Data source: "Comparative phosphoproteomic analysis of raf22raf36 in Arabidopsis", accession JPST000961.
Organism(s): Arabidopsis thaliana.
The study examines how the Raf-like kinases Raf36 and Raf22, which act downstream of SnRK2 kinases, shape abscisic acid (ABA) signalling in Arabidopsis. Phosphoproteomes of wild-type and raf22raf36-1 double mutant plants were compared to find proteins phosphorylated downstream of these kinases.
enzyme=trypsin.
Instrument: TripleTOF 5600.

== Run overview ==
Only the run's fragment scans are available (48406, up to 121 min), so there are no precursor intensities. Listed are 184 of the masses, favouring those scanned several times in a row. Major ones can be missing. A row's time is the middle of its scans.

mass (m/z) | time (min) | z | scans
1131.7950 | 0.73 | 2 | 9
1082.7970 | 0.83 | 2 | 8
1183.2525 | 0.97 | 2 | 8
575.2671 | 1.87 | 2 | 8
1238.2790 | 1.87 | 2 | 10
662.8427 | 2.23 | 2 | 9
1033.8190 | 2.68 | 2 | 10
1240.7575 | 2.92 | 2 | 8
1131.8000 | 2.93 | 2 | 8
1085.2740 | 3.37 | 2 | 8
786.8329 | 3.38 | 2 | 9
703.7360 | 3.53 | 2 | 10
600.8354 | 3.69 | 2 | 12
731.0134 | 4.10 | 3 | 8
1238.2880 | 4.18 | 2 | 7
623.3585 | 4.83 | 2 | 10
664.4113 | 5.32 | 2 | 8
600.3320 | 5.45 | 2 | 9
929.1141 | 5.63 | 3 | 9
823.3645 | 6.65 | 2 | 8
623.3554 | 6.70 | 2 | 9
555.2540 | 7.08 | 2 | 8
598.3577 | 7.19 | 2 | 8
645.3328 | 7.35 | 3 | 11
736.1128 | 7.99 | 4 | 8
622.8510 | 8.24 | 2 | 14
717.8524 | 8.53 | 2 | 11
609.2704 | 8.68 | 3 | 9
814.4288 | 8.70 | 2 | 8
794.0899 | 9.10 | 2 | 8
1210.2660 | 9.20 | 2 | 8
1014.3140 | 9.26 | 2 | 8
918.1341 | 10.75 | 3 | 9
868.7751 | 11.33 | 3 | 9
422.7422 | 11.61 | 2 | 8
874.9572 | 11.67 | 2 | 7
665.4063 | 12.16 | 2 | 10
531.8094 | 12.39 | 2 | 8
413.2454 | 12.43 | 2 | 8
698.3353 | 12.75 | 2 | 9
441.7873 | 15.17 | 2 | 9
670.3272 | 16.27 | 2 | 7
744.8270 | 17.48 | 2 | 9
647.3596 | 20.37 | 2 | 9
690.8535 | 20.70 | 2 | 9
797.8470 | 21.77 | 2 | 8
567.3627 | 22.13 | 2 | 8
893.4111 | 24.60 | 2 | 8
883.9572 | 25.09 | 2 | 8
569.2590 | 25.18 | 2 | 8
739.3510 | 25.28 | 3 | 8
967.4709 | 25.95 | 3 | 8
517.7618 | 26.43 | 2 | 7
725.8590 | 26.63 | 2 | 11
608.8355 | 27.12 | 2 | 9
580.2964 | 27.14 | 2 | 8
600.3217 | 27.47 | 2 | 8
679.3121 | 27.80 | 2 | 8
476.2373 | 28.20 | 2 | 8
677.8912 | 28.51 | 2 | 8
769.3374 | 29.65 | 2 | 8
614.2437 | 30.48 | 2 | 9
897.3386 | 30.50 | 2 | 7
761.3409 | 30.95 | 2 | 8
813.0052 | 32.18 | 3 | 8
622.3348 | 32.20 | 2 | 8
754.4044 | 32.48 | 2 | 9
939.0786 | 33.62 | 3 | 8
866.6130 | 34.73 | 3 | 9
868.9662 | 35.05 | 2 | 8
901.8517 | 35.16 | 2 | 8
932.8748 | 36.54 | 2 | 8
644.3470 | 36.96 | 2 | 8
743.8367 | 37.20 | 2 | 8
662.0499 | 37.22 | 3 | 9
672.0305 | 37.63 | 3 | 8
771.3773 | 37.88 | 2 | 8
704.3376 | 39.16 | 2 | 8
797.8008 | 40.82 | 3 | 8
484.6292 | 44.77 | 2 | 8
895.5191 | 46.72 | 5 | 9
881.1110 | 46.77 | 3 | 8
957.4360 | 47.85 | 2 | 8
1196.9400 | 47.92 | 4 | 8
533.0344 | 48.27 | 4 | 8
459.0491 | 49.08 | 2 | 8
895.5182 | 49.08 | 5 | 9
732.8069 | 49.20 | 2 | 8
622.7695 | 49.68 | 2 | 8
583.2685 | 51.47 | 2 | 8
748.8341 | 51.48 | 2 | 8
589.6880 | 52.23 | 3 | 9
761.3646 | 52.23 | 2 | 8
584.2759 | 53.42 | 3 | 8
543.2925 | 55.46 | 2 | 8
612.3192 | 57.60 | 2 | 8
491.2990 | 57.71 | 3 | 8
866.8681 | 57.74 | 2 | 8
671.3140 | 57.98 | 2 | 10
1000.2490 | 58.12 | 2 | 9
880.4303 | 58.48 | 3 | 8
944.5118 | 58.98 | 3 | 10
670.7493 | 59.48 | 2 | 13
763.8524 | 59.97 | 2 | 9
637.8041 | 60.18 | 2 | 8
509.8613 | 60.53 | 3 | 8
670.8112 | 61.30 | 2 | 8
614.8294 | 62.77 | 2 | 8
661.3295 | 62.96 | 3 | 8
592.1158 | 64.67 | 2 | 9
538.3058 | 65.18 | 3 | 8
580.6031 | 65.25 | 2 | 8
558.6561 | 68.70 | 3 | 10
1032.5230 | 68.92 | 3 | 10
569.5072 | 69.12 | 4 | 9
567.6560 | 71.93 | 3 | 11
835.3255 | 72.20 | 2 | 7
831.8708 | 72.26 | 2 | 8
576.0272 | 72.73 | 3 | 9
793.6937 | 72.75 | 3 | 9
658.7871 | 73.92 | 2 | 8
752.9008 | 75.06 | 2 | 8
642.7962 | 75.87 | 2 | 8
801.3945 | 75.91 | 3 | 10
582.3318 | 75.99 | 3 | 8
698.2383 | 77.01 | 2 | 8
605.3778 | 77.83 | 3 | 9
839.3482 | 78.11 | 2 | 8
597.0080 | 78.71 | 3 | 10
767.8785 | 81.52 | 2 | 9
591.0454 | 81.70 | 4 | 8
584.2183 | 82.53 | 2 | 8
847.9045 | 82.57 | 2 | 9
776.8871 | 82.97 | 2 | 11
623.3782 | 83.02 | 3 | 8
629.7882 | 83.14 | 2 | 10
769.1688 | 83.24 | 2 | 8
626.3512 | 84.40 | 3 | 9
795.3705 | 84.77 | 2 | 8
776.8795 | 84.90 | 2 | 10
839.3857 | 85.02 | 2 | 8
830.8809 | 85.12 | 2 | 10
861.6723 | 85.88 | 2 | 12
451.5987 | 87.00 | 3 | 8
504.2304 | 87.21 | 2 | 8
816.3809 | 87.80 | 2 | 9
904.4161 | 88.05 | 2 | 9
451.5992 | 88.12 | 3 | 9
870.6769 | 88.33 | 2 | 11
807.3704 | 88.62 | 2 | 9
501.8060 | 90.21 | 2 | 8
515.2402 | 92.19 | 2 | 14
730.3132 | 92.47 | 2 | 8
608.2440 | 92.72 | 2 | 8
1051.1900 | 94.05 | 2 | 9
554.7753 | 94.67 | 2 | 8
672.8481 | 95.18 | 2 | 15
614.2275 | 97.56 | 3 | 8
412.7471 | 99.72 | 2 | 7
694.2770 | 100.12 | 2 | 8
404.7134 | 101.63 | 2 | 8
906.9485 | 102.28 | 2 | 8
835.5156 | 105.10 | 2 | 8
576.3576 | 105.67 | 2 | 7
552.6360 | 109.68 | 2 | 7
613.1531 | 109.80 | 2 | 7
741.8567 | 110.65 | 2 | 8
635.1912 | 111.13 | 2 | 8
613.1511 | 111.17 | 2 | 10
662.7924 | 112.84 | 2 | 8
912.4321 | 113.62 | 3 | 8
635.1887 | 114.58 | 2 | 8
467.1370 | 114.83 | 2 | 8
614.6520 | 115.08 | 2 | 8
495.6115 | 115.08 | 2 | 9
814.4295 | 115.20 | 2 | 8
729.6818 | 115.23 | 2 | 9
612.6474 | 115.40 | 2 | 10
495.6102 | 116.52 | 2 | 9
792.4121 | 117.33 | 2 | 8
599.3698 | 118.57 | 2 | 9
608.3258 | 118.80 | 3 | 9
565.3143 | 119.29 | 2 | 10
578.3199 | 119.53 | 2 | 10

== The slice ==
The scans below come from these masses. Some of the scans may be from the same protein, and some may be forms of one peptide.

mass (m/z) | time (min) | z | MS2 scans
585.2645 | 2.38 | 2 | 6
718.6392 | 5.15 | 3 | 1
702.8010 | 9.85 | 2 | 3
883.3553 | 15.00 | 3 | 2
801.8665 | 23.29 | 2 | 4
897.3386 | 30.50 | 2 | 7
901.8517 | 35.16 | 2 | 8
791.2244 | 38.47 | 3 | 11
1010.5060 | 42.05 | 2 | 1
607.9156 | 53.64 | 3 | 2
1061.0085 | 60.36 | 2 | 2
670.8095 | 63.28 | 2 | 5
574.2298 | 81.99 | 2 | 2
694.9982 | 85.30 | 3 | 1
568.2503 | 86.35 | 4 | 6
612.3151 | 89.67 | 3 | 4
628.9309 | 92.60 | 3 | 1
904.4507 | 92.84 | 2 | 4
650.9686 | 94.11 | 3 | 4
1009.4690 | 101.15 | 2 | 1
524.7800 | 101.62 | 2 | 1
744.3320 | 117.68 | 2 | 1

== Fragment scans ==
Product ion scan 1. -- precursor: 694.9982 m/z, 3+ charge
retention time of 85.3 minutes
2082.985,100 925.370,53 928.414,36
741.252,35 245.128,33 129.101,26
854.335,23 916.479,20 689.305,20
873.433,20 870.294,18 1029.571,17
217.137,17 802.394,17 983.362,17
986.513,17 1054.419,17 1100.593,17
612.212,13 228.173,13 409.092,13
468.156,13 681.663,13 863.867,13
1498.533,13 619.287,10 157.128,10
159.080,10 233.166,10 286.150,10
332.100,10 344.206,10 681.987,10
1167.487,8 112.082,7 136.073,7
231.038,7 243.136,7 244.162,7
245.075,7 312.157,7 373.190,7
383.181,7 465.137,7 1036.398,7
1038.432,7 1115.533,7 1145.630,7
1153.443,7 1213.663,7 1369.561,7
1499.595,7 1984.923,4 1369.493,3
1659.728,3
What each peak is: 129.101 (y_1-H2O), 228.173 (b_2), 741.252 (y_4), 870.294 (y_5), 916.479 (b_8), 928.414 (y_14++), 983.362 (y_6), 1029.571 (b_9), 1036.398 (y_7-H2O), 1054.419 (y_7), 1100.593 (b_10), 1167.487 (y_8), 1213.663 (b_11)
First choice: KVPFISEDIALEC(gsh)EGK
ID confidence: tentative, 40%
Next best: anything else, tentative, 60%

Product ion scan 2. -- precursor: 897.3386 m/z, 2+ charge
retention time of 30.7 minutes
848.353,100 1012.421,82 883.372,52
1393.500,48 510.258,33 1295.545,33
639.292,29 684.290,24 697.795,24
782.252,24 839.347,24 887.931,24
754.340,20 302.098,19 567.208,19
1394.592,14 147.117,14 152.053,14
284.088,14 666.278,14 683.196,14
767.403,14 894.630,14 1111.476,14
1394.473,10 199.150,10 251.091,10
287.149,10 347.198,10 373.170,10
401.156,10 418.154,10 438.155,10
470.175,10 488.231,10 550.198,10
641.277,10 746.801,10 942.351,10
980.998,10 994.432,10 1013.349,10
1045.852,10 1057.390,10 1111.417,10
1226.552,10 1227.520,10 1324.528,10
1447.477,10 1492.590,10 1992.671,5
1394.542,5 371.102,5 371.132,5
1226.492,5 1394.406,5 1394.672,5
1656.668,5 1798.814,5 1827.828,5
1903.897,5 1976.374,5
What each peak is: 284.088 (b_3-H2O), 302.098 (b_3), 347.198 (y_3), 510.258 (y_4), 639.292 (y_5), 683.196 (b_6), 684.290 (b_7-H3PO4), 697.795 (y_12-H3PO4++), 746.801 (y_12++), 754.340 (y_6), 782.252 (b_7), 848.353 (precursor-H3PO4++), 883.372 (y_7), 942.351 (b_9-H3PO4), 1012.421 (y_8), 1057.390 (b_10-H3PO4), 1111.476 (y_9), 1226.492 (y_10), 1295.545 (y_11-H3PO4), 1393.500 (y_11), 1394.592 (y_12-H3PO4), 1447.477 (b_12), 1492.590 (y_12)
First choice: DGEVS(ph)DVEEDEYEAK
ID confidence: firm, 99%

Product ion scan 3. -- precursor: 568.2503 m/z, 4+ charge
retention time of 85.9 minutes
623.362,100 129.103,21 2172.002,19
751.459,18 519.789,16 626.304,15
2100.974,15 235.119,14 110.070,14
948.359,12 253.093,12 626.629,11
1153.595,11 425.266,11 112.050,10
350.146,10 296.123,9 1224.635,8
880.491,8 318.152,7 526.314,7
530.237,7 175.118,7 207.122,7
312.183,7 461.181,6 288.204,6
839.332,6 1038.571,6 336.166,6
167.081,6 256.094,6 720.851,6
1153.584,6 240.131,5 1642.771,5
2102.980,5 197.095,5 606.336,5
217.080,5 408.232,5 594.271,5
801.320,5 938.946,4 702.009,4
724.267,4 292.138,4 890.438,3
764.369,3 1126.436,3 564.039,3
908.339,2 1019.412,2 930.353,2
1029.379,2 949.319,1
What each peak is: 110.070 (Imm-H), 167.081 (b_2-H3PO4), 175.118 (y_1), 207.122 (internal PH-CO), 217.080 (internal SE), 235.119 (internal PH), 253.093 (internal HD), 288.204 (y_2), 296.123 (b_3-H3PO4), 312.183 (y_5++), 336.166 (internal PTH), 350.146 (internal PHD), 408.232 (y_3-NH3), 425.266 (y_3), 519.789 (y_9++), 526.314 (y_4), 530.237 (b_5-H3PO4), 606.336 (y_5-NH3), 623.362 (y_5), 626.304 (y_17+++), 720.851 (y_13++), 751.459 (y_6), 764.369 (y_14++), 880.491 (y_7), 938.946 (y_17++), 948.359 (b_9-H3PO4), 1019.412 (b_10-H3PO4), 1038.571 (y_9), 1153.595 (y_10), 1224.635 (y_11), 1642.771 (y_15), 2102.980 (y_19)
First choice: S(ph)PEPHDSSEADSAEKPTHIR
ID confidence: firm, 99%

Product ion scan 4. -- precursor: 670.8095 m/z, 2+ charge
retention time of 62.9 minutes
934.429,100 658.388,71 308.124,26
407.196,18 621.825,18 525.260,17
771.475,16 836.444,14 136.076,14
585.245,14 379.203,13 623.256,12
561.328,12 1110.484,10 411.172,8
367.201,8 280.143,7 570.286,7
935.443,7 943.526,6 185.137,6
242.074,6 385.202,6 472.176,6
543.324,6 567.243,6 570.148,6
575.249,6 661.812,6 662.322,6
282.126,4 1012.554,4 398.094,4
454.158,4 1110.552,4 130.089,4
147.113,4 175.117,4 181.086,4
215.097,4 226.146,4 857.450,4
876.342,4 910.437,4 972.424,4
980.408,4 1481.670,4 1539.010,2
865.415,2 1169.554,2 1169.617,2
What each peak is: 175.117 (y_1), 398.094 (b_3), 472.176 (b_5-H3PO4), 543.324 (y_5-H2O), 561.328 (y_5), 570.148 (b_5), 585.245 (b_6-H3PO4), 621.825 (precursor-H3PO4++), 658.388 (y_6), 661.812 (precursor-H2O++), 771.475 (y_7), 943.526 (y_9), 980.408 (b_9), 1012.554 (y_10-H3PO4)
First choice: TES(ph)GDLPSLSVR
ID confidence: tentative, 55%
Next best: T(ph)ESGDLPSLSVR, tentative, 45%
The peaks do not settle the modification site.

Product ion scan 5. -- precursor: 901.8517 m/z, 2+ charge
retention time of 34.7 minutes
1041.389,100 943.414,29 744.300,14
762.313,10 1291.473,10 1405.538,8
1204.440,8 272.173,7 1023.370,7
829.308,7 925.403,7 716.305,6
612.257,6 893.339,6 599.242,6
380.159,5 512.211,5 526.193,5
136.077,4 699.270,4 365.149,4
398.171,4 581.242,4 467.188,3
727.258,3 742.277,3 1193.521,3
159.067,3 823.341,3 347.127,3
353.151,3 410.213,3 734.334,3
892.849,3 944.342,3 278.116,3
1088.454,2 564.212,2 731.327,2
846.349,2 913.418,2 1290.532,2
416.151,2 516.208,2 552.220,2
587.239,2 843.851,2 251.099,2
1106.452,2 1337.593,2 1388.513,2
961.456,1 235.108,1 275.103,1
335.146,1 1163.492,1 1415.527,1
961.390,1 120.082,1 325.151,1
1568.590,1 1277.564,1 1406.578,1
What each peak is: 120.082 (Imm-F), 136.077 (Imm-Y), 235.108 (b_2), 272.173 (y_2), 278.116 (internal YN), 380.159 (b_3-H2O), 398.171 (b_3), 512.211 (b_4), 526.193 (y_4), 581.242 (b_5-H2O), 599.242 (b_5), 731.327 (y_7-H3PO4), 742.277 (y_6), 744.300 (b_6-H2O), 762.313 (b_6), 829.308 (y_7), 846.349 (y_8-H3PO4), 892.849 (precursor-H2O++), 893.339 (precursor-NH3++), 943.414 (y_9-H3PO4), 944.342 (y_8), 1023.370 (y_9-H2O), 1041.389 (y_9), 1193.521 (y_11-H3PO4), 1204.440 (y_10), 1291.473 (y_11), 1388.513 (y_12-NH3), 1405.538 (y_12), 1568.590 (y_13)
First choice: FSYNSYPDSTDSS(ph)PR
ID confidence: fair, 80%
Next best: FSYNSYPDSTDS(ph)SPR, speculative, 15%
The peaks do not settle the modification site.

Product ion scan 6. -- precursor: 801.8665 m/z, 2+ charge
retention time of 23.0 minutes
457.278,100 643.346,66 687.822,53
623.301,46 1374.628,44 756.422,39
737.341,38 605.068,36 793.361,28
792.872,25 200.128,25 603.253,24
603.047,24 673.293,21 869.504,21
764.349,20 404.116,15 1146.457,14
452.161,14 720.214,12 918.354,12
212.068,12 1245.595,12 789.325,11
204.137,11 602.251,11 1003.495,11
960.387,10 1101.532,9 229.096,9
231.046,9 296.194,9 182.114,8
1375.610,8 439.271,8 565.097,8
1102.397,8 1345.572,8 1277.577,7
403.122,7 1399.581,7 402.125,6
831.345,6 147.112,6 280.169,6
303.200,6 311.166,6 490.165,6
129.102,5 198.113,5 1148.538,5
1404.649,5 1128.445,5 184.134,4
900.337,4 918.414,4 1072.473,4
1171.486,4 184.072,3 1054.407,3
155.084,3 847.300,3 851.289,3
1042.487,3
What each peak is: 129.102 (y_1-H2O), 147.112 (y_1), 204.137 (y_2), 212.068 (b_2-NH3), 229.096 (b_2), 303.200 (y_3), 457.278 (y_5), 643.346 (y_7), 687.822 (y_11++), 756.422 (y_8), 789.325 (internal PC(gsh)LIG), 792.872 (precursor-H2O++), 793.361 (precursor-NH3++), 847.300 (b_5), 869.504 (y_9), 960.387 (b_6), 1128.445 (b_8-H2O), 1146.457 (b_8), 1277.577 (y_10), 1374.628 (y_11), 1399.581 (b_11)
First choice: NNPC(gsh)LIGEPGVGK
ID confidence: good, 90%

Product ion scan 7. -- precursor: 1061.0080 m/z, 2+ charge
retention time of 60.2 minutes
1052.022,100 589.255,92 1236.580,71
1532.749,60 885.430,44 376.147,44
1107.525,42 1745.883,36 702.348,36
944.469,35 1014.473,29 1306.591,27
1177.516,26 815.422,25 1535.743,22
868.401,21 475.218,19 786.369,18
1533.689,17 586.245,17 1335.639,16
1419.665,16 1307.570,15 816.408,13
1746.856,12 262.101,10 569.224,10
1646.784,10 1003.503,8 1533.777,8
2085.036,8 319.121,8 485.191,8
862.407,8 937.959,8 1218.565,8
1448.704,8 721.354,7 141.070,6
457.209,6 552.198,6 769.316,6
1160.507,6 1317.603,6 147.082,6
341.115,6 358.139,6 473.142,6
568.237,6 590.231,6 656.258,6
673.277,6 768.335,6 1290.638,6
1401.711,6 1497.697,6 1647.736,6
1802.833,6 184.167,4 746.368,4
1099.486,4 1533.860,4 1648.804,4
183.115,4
What each peak is: 262.101 (y_2), 319.121 (y_3), 341.115 (b_3-H2O), 358.139 (y_4-H2O), 376.147 (y_4), 457.209 (y_5-H2O), 475.218 (y_5), 568.237 (b_5-H2O), 569.224 (b_5-NH3), 586.245 (b_5), 589.255 (y_6), 656.258 (b_6-NH3), 673.277 (b_6), 702.348 (y_7), 786.369 (b_7), 815.422 (y_8), 868.401 (b_8-NH3), 885.430 (b_8), 944.469 (y_9), 1014.473 (b_9), 1107.525 (y_10), 1160.507 (b_10-NH3), 1177.516 (b_10), 1218.565 (y_11-H2O), 1236.580 (y_11), 1306.591 (b_11), 1335.639 (y_12), 1419.665 (b_12), 1448.704 (y_13), 1532.749 (b_13), 1535.743 (y_14), 1646.784 (b_14), 1745.883 (b_15)
First choice: EDNNLSLVEYELINVGGDQ
ID confidence: firm, 99%

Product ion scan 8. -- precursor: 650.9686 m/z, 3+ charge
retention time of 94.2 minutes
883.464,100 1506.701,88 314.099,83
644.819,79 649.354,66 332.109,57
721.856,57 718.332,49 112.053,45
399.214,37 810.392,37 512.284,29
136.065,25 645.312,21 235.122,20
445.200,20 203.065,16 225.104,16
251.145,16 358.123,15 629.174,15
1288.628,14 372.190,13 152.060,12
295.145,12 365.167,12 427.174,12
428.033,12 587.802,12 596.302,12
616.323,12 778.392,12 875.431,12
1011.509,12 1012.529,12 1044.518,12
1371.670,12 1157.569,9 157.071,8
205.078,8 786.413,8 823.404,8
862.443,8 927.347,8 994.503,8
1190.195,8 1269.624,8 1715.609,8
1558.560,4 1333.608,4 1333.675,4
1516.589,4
What each peak is: 203.065 (b_2), 314.099 (b_3-H2O), 332.109 (b_3), 399.214 (y_3), 427.174 (b_4-H2O), 445.200 (b_4), 512.284 (y_4), 587.802 (y_9++), 644.819 (y_11++), 649.354 (y_5), 718.332 (y_12++), 778.392 (y_14-CH4SO++), 786.413 (y_6), 810.392 (y_14++), 883.464 (y_7), 994.503 (y_8-NH3), 1011.509 (y_8), 1157.569 (y_9-NH3), 1288.628 (y_11), 1371.670 (y_12-CH4SO), 1506.701 (y_13)
First choice: DSEIAM(ox)GGYQPHHLSHR
ID confidence: firm, 99%

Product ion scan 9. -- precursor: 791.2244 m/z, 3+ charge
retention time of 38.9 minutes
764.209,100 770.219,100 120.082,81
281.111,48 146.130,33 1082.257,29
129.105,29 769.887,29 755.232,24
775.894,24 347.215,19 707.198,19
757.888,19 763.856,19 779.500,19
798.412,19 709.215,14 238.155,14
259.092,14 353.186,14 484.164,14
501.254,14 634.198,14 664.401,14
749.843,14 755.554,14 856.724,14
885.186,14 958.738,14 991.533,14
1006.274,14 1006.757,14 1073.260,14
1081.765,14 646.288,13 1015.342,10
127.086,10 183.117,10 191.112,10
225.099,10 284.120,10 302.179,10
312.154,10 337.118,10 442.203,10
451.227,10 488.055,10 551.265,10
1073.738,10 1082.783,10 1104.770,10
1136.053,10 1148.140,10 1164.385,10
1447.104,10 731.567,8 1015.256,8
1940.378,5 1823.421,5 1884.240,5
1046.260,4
What each peak is: nothing assigned
First choice: unknown

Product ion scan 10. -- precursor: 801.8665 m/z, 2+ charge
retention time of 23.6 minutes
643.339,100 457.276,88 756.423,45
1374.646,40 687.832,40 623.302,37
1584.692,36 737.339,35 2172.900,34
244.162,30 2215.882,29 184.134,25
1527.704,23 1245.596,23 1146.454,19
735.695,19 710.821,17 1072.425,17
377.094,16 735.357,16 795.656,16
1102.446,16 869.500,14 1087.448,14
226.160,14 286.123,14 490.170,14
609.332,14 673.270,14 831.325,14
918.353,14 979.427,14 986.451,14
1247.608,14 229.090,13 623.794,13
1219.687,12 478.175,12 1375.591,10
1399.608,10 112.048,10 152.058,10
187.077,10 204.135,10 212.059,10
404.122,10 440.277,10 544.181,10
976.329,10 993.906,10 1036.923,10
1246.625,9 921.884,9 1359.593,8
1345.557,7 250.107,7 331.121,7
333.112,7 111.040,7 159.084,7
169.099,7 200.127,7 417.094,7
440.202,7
The same precursor as scan 6. The peaks in common include scan 6's b_11, y_2, y_5, y_7, y_8, y_9, y_11 and y_11++.
What each peak is: 204.135 (y_2), 229.090 (b_2), 457.276 (y_5), 643.339 (y_7), 687.832 (y_11++), 756.423 (y_8), 869.500 (y_9), 1146.454 (b_8), 1374.646 (y_11), 1399.608 (b_11)
First choice: NNPC(gsh)LIGEPGVGK
ID confidence: good, 85%
Next best: anything else, speculative, 15%

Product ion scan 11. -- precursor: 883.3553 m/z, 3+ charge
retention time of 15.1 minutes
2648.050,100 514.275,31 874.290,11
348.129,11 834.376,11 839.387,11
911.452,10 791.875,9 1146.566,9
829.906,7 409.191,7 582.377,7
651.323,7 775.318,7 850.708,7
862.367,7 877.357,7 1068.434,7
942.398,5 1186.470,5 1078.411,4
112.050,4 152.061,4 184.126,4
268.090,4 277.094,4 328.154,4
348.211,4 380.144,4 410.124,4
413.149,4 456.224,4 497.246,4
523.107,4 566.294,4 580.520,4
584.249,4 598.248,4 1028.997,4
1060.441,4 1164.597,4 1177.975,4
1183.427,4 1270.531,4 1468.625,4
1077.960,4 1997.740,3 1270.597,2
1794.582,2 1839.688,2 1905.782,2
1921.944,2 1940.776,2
What each peak is: 380.144 (internal SYE), 456.224 (y_8++), 497.246 (y_5-NH3), 514.275 (y_5), 651.323 (y_6), 850.708 (precursor-H3PO4+++), 874.290 (b_7), 877.357 (precursor-H2O+++), 911.452 (y_8), 1060.441 (y_9-H2O), 1068.434 (y_19-H2O++), 1177.975 (y_21-NH3++), 1183.427 (b_10-H2O), 1186.470 (y_21++), 1997.740 (b_17)
First choice: M(ox)EAM(ox)SYEPETNAPSS(ph)PYHPAGNR
ID confidence: tentative, 45%
Next best: M(ox)EAM(ox)SYEPETNAPS(ph)SPYHPAGNR, speculative, 10%; anything else, tentative, 45%
The peaks do not settle the modification site.

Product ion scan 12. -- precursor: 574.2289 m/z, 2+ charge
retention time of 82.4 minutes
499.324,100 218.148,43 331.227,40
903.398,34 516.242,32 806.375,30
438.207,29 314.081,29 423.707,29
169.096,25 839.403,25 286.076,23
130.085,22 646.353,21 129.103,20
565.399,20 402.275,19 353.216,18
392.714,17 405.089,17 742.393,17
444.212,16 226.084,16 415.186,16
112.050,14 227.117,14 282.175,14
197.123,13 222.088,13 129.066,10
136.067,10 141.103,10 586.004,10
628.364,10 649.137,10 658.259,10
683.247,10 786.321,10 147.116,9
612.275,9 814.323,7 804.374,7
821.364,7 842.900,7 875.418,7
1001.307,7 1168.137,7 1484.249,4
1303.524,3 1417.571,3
What each peak is: 129.103 (y_1-H2O), 130.085 (y_1-NH3), 147.116 (y_1), 218.148 (y_2), 314.081 (a_3), 353.216 (internal PALA), 402.275 (y_4), 438.207 (y_8-H3PO4++), 499.324 (y_5), 646.353 (y_6), 649.137 (b_5), 742.393 (y_7-CH4SO), 806.375 (y_7), 875.418 (y_8-H3PO4)
First choice: SSS(ph)C(cam)M(ox)PALAK
ID confidence: fair, 80%
Next best: SS(ph)SC(cam)M(ox)PALAK, speculative, 15%; S(ph)SSC(cam)M(ox)PALAK, speculative, 5%
The peaks do not settle the modification site.

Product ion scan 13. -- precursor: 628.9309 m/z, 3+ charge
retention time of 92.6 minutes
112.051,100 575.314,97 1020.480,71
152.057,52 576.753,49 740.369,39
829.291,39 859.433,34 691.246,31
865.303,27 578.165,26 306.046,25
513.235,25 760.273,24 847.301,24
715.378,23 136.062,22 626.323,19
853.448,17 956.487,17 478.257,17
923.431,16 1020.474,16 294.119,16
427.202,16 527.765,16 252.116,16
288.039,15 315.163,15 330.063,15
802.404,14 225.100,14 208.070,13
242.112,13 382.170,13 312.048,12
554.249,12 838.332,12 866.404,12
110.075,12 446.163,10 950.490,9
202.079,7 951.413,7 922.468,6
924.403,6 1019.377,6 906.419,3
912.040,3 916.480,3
What each peak is: 225.100 (b_2), 242.112 (internal SPG), 294.119 (b_3-H3PO4), 478.257 (y_4), 554.249 (y_11++), 575.314 (y_5), 578.165 (b_5), 691.246 (b_6), 715.378 (y_7-CH4SO), 760.273 (b_7-H2O), 802.404 (y_8-CH4SO), 847.301 (b_8-H2O), 859.433 (y_9-CH4SO), 865.303 (b_8), 866.404 (y_8), 923.431 (y_9), 956.487 (y_10-CH4SO), 1019.377 (b_10), 1020.480 (y_10)
First choice: SHS(ph)GELSSPGSGM(ox)PTTTR
ID confidence: good, 95%

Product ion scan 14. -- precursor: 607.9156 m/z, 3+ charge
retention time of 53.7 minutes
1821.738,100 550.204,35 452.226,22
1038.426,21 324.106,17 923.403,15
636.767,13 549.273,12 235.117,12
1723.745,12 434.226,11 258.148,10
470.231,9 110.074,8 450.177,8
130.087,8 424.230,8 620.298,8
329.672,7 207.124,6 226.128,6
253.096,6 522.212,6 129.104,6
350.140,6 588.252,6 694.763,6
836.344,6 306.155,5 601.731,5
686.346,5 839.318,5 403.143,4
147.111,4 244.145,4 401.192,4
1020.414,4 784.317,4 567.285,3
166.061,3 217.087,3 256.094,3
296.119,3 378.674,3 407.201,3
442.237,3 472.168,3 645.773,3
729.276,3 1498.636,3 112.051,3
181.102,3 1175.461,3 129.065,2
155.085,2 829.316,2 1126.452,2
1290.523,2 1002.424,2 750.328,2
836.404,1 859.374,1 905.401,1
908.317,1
What each peak is: 129.104 (y_1-H2O), 130.087 (y_1-NH3), 147.111 (y_1), 226.128 (b_2-H3PO4), 253.096 (internal HD), 258.148 (y_2-H2O), 324.106 (b_2), 401.192 (b_7-H3PO4++), 403.143 (b_3-H2O), 434.226 (y_4), 450.177 (b_7++), 452.226 (b_4-H3PO4), 522.212 (a_4), 549.273 (b_5-H3PO4), 550.204 (b_4), 588.252 (y_11++), 601.731 (b_10++), 620.298 (y_6), 636.767 (y_12++), 645.773 (b_12-H3PO4++), 686.346 (b_6-H3PO4), 694.763 (b_12++), 729.276 (b_13-H2O++), 784.317 (b_6), 829.316 (b_15-H2O++), 905.401 (y_9-H2O), 923.403 (y_9), 1020.414 (y_10-H2O), 1038.426 (y_10), 1290.523 (b_12-H3PO4), 1498.636 (y_14), 1821.738 (precursor)
First choice: RS(ph)PEPHDSSEADSAEK
ID confidence: firm, 99%

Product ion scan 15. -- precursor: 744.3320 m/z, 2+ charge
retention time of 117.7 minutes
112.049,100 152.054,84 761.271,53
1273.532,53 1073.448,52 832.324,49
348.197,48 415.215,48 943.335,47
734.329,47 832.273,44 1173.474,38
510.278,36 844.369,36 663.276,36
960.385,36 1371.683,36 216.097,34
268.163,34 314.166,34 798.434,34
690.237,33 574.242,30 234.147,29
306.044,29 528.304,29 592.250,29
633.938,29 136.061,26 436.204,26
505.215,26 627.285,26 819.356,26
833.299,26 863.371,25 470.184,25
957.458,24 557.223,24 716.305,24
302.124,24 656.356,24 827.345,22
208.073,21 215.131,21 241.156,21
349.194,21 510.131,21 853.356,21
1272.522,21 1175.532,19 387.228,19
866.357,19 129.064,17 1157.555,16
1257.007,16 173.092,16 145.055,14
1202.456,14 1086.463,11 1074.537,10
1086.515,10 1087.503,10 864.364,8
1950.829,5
What each peak is: 234.147 (y_2), 268.163 (b_3-H2O), 415.215 (b_4), 436.204 (y_4), 528.304 (b_5), 592.250 (y_6-H3PO4), 656.356 (b_6), 690.237 (y_6), 734.329 (y_8-H3PO4), 761.271 (y_7), 798.434 (b_8), 832.324 (y_8), 943.335 (y_9-NH3), 960.385 (y_9), 1073.448 (y_10), 1175.532 (y_12-H3PO4), 1273.532 (y_12)
First choice: ITAELQAASS(ph)SDSK
ID confidence: fair, 65%
Next best: ITAELQAAS(ph)SSDSK, speculative, 25%; ITAELQAASSS(ph)DSK, speculative, 5%
The peaks do not settle the modification site.

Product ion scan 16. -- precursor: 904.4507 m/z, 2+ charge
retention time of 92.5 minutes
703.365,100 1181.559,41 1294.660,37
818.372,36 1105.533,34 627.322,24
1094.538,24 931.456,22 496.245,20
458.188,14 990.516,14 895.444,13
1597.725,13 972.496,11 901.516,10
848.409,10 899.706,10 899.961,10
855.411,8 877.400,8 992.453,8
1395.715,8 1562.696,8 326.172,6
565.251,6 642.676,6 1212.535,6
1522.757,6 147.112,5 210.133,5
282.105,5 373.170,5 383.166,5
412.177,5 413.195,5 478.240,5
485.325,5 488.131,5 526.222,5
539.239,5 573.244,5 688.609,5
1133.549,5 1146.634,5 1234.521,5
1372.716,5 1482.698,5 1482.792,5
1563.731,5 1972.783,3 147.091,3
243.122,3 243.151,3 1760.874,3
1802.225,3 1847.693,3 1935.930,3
What each peak is: 147.112 (y_1), 326.172 (b_3), 373.170 (internal TGDV), 413.195 (b_4), 458.188 (internal PSTGD), 496.245 (b_5-H2O), 703.365 (y_7), 895.444 (precursor-H2O++), 931.456 (y_9), 972.496 (b_9-H2O), 990.516 (b_9), 1094.538 (y_10), 1105.533 (b_10), 1181.559 (y_11), 1294.660 (y_12), 1395.715 (y_13), 1562.696 (b_15)
First choice: LPDSTLSYLDPSTGDVK
ID confidence: firm, 99%

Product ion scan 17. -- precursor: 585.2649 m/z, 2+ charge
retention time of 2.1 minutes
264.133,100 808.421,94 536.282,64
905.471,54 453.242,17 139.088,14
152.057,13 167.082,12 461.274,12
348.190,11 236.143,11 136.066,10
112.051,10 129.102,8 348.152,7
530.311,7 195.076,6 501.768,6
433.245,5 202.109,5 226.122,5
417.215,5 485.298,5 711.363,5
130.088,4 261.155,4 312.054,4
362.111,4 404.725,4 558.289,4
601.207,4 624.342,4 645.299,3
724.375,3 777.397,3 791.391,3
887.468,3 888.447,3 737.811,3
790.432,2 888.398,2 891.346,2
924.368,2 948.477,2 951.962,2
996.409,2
What each peak is: 129.102 (y_1-H2O), 130.088 (y_1-NH3), 167.082 (b_2-H3PO4), 261.155 (y_2), 264.133 (b_3-H3PO4), 348.190 (y_3), 362.111 (b_3), 453.242 (y_8++), 461.274 (y_4), 501.768 (y_9++), 536.282 (precursor-H3PO4++), 624.342 (y_5), 711.363 (y_6), 724.375 (b_7-H3PO4), 791.391 (y_7-NH3), 808.421 (y_7), 887.468 (y_8-H2O), 888.447 (y_8-NH3), 905.471 (y_8)
First choice: S(ph)PPPSYLSNK
ID confidence: firm, 99%

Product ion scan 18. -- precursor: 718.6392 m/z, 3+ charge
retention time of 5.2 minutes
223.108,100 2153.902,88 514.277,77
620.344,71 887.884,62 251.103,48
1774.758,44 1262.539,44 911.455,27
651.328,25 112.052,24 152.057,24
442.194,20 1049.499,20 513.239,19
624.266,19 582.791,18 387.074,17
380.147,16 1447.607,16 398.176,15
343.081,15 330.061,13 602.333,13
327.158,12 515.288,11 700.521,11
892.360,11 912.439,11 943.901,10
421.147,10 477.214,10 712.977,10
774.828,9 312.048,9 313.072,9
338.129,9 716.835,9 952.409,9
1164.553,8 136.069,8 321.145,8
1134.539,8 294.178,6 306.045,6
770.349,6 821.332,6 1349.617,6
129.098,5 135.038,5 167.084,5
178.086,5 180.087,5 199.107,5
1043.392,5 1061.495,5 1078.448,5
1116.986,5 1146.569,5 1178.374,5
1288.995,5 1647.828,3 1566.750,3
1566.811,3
What each peak is: 223.108 (a_2), 251.103 (b_2), 380.147 (b_3), 442.194 (internal PETN), 514.277 (y_5), 582.791 (y_11-H3PO4++), 651.328 (y_6), 774.828 (y_14++), 821.332 (b_7), 887.884 (y_16++), 892.360 (b_8), 911.455 (y_8), 943.901 (y_17-NH3++), 952.409 (y_17++), 1078.448 (y_9), 1164.553 (y_11-H3PO4), 1262.539 (y_11), 1349.617 (y_13-H3PO4), 1447.607 (y_13), 1774.758 (y_16), 2153.902 (precursor)
First choice: SYEPETNAPSS(ph)PYHPAGNR
ID confidence: firm, 98%

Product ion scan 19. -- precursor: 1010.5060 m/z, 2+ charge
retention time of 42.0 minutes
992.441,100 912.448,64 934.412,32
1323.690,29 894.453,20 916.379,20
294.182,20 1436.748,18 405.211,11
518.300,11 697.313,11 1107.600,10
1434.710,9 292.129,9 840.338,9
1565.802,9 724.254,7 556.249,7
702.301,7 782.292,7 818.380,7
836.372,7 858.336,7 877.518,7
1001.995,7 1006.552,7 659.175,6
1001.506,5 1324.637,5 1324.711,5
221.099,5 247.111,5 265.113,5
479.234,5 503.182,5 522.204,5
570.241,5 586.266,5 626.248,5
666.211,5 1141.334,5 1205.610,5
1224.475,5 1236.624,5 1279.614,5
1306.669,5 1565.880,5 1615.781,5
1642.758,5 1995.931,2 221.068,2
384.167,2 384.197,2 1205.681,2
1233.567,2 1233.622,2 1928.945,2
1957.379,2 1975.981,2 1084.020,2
What each peak is: 292.129 (b_3), 405.211 (y_3), 518.300 (y_4), 697.313 (b_6), 877.518 (y_7), 1001.506 (precursor-H2O++), 1001.995 (precursor-NH3++), 1006.552 (y_8), 1107.600 (y_9), 1236.624 (y_10), 1306.669 (y_11-NH3), 1323.690 (y_11), 1436.748 (y_12), 1565.802 (y_13), 1615.781 (b_14)
First choice: YGAYEISETEVFILTER
ID confidence: good, 90%

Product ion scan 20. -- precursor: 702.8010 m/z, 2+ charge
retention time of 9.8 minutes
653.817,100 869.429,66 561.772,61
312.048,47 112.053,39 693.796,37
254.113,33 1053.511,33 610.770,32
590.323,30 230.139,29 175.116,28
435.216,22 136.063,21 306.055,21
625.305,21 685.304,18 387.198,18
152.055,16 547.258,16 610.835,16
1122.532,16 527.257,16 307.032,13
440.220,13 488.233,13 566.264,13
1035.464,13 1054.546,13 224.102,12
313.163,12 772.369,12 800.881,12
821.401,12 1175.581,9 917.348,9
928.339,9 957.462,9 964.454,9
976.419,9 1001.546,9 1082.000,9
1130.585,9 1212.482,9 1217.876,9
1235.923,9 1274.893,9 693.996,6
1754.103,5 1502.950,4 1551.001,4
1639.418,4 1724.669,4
What each peak is: 175.116 (y_1), 254.113 (b_3-H3PO4), 387.198 (y_3), 435.216 (y_7++), 527.257 (y_9++), 561.772 (y_10-H3PO4++), 625.305 (y_5), 653.817 (precursor-H3PO4++), 693.796 (precursor-H2O++), 772.369 (y_6), 869.429 (y_7), 917.348 (b_8), 1053.511 (y_9), 1122.532 (y_10-H3PO4), 1212.482 (b_11-H2O)
First choice: SPS(ph)PSPFHTPDR
ID confidence: good, 95%

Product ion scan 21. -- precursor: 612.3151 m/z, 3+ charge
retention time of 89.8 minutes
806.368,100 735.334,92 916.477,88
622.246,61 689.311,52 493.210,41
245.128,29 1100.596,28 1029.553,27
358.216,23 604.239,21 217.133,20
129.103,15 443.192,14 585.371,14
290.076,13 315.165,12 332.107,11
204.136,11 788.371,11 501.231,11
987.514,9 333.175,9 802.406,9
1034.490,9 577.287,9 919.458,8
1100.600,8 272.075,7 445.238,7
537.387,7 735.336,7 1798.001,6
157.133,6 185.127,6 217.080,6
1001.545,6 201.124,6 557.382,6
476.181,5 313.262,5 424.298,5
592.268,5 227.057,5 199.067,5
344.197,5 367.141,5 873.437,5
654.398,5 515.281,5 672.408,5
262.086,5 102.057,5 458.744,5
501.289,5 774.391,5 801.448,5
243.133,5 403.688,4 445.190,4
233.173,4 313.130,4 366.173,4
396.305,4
What each peak is: 129.103 (y_1-H2O), 157.133 (internal IA-CO), 185.127 (internal IA), 201.124 (internal IS), 204.136 (y_2), 217.080 (internal SE), 217.133 (internal PF-CO), 243.133 (internal LE), 245.128 (internal PF), 315.165 (y_3-H2O), 332.107 (internal SED), 333.175 (y_3), 344.197 (internal VPF), 403.688 (y_7++), 445.190 (internal ISED), 458.744 (b_8++), 476.181 (y_4-NH3), 493.210 (y_4), 515.281 (b_9++), 557.382 (a_5), 585.371 (b_5), 604.239 (y_5-H2O), 622.246 (y_5), 654.398 (b_6-H2O), 672.408 (b_6), 689.311 (internal PFISED), 735.334 (y_6), 788.371 (y_7-H2O), 801.448 (b_7), 806.368 (y_7), 916.477 (b_8), 919.458 (y_8), 1029.553 (b_9), 1034.490 (y_9), 1100.600 (b_10)
First choice: KVPFISEDIALEC(cam)EGK
ID confidence: firm, 99%

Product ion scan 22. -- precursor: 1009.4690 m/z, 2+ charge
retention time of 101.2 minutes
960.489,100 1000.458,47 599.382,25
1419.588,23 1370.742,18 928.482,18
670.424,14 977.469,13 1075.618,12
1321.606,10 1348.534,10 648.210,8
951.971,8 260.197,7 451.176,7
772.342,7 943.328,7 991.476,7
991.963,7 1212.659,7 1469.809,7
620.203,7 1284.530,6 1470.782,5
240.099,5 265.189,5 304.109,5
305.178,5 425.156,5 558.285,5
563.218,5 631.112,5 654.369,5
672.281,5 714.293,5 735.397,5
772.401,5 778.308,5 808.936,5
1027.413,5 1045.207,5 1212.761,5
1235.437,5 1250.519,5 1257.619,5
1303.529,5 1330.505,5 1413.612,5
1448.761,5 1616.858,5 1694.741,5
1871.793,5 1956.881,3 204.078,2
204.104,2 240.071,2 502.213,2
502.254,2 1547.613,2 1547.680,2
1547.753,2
What each peak is: 260.197 (y_2), 599.382 (y_5), 648.210 (b_5), 670.424 (y_6), 735.397 (y_13++), 808.936 (y_14++), 943.328 (b_8), 960.489 (precursor-H3PO4++), 977.469 (precursor-CH4SO++), 1000.458 (precursor-H2O++), 1075.618 (y_9), 1212.659 (y_10), 1235.437 (b_10), 1284.530 (b_11-CH4SO), 1321.606 (b_12-H3PO4), 1330.505 (b_11-H2O), 1348.534 (b_11), 1370.742 (y_12), 1419.588 (b_12), 1469.809 (y_13), 1547.680 (b_14-H3PO4), 1616.858 (y_14), 1694.741 (b_15-CH4SO), 1871.793 (b_16)
First choice: S(ph)M(ox)SFVGTHEYLAPEIIK
ID confidence: good, 85%
Next best: SM(ox)S(ph)FVGTHEYLAPEIIK, speculative, 15%
The peaks do not settle the modification site.

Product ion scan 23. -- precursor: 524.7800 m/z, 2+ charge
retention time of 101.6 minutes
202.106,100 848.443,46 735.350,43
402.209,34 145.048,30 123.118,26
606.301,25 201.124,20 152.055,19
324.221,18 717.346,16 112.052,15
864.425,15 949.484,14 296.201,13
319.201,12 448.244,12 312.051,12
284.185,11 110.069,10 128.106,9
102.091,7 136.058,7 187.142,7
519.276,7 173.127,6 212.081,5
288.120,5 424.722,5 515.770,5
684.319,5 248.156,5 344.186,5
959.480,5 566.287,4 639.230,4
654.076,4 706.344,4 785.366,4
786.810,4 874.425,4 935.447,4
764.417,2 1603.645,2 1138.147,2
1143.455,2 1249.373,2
What each peak is: 173.127 (a_2), 201.124 (b_2), 248.156 (y_2), 288.120 (internal ESA), 296.201 (b_3-H2O), 319.201 (y_3), 424.722 (y_8++), 448.244 (y_4), 515.770 (precursor-H2O++), 519.276 (y_5), 606.301 (y_6), 717.346 (y_7-H2O), 735.350 (y_7), 848.443 (y_8), 949.484 (y_9)
First choice: VTIESAEATK
ID confidence: firm, 99%

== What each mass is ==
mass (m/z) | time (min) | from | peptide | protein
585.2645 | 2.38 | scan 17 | S(ph)PPPSYLSNK | Phospholipase-like protein (PEARLI 4) family protein (A0A1P8B5D8)
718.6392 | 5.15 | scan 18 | SYEPETNAPSS(ph)PYHPAGNR | Phospholipase-like protein (PEARLI 4) family protein (A0A1P8B5D8)
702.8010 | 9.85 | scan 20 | SPS(ph)PSPFHTPDR | Phospholipase-like protein (PEARLI 4) family protein (A0A1P8B5D8)
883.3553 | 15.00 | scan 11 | M(ox)EAM(ox)SYEPETNAPSS(ph)PYHPAGNR (only a guess) | Phospholipase-like protein (PEARLI 4) family protein (A0A1P8B5D8), if the peptide is right
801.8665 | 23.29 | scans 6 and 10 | NNPC(gsh)LIGEPGVGK | CLPC1 (or a close relative)
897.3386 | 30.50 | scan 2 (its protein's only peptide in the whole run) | DGEVS(ph)DVEEDEYEAK | TIF3B1 (rests on one peptide)
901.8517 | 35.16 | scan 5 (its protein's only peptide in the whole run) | FSYNSYPDSTDSS(ph)PR (site uncertain) | hypothetical protein (A0A7G2FJQ5) (rests on one peptide)
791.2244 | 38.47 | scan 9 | unassigned | -
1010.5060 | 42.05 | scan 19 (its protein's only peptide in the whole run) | YGAYEISETEVFILTER | At1g09620 (rests on one peptide)
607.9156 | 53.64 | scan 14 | RS(ph)PEPHDSSEADSAEK | BTR1
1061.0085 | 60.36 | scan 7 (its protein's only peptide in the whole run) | EDNNLSLVEYELINVGGDQ | At4g28440 (rests on one peptide)
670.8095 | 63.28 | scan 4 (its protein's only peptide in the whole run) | TES(ph)GDLPSLSVR (site uncertain) | Uncharacterized protein (A0A654F3Y5) (rests on one peptide)
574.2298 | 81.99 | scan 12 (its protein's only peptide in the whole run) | SSS(ph)C(cam)M(ox)PALAK (site uncertain) | hypothetical protein (A0A178UEC1) (rests on one peptide)
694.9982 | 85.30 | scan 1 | KVPFISEDIALEC(gsh)EGK (only a guess) | PSAN, if the peptide is right
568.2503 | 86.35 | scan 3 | S(ph)PEPHDSSEADSAEKPTHIR | BTR1
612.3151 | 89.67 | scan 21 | KVPFISEDIALEC(cam)EGK | PSAN
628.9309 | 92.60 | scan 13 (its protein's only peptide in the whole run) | SHS(ph)GELSSPGSGM(ox)PTTTR | TTL3 (rests on one peptide)
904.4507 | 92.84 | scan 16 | LPDSTLSYLDPSTGDVK | PRXIIE
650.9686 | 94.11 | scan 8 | DSEIAM(ox)GGYQPHHLSHR | PLDALPHA1
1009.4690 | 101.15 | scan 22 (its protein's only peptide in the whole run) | S(ph)M(ox)SFVGTHEYLAPEIIK (site uncertain) | RHS3 (or a close relative) (rests on one peptide)
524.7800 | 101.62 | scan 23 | VTIESAEATK | CICDH
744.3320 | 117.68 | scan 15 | ITAELQAASS(ph)SDSK (site uncertain) | BCA2

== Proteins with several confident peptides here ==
- Scans 3 and 14: 2 peptides of Protein BTR1 (BTR1, Q9LZ82). These scans cover residues 18-38 of its 313 residues.
- Scans 17, 18 and 20: 3 peptides of Phospholipase-like protein (PEARLI 4) family protein (At4g38550, A0A1P8B5D8). These scans cover residues 41-50, 106-124 and 160-171 of its 649 residues. Scan 11 may belong here too.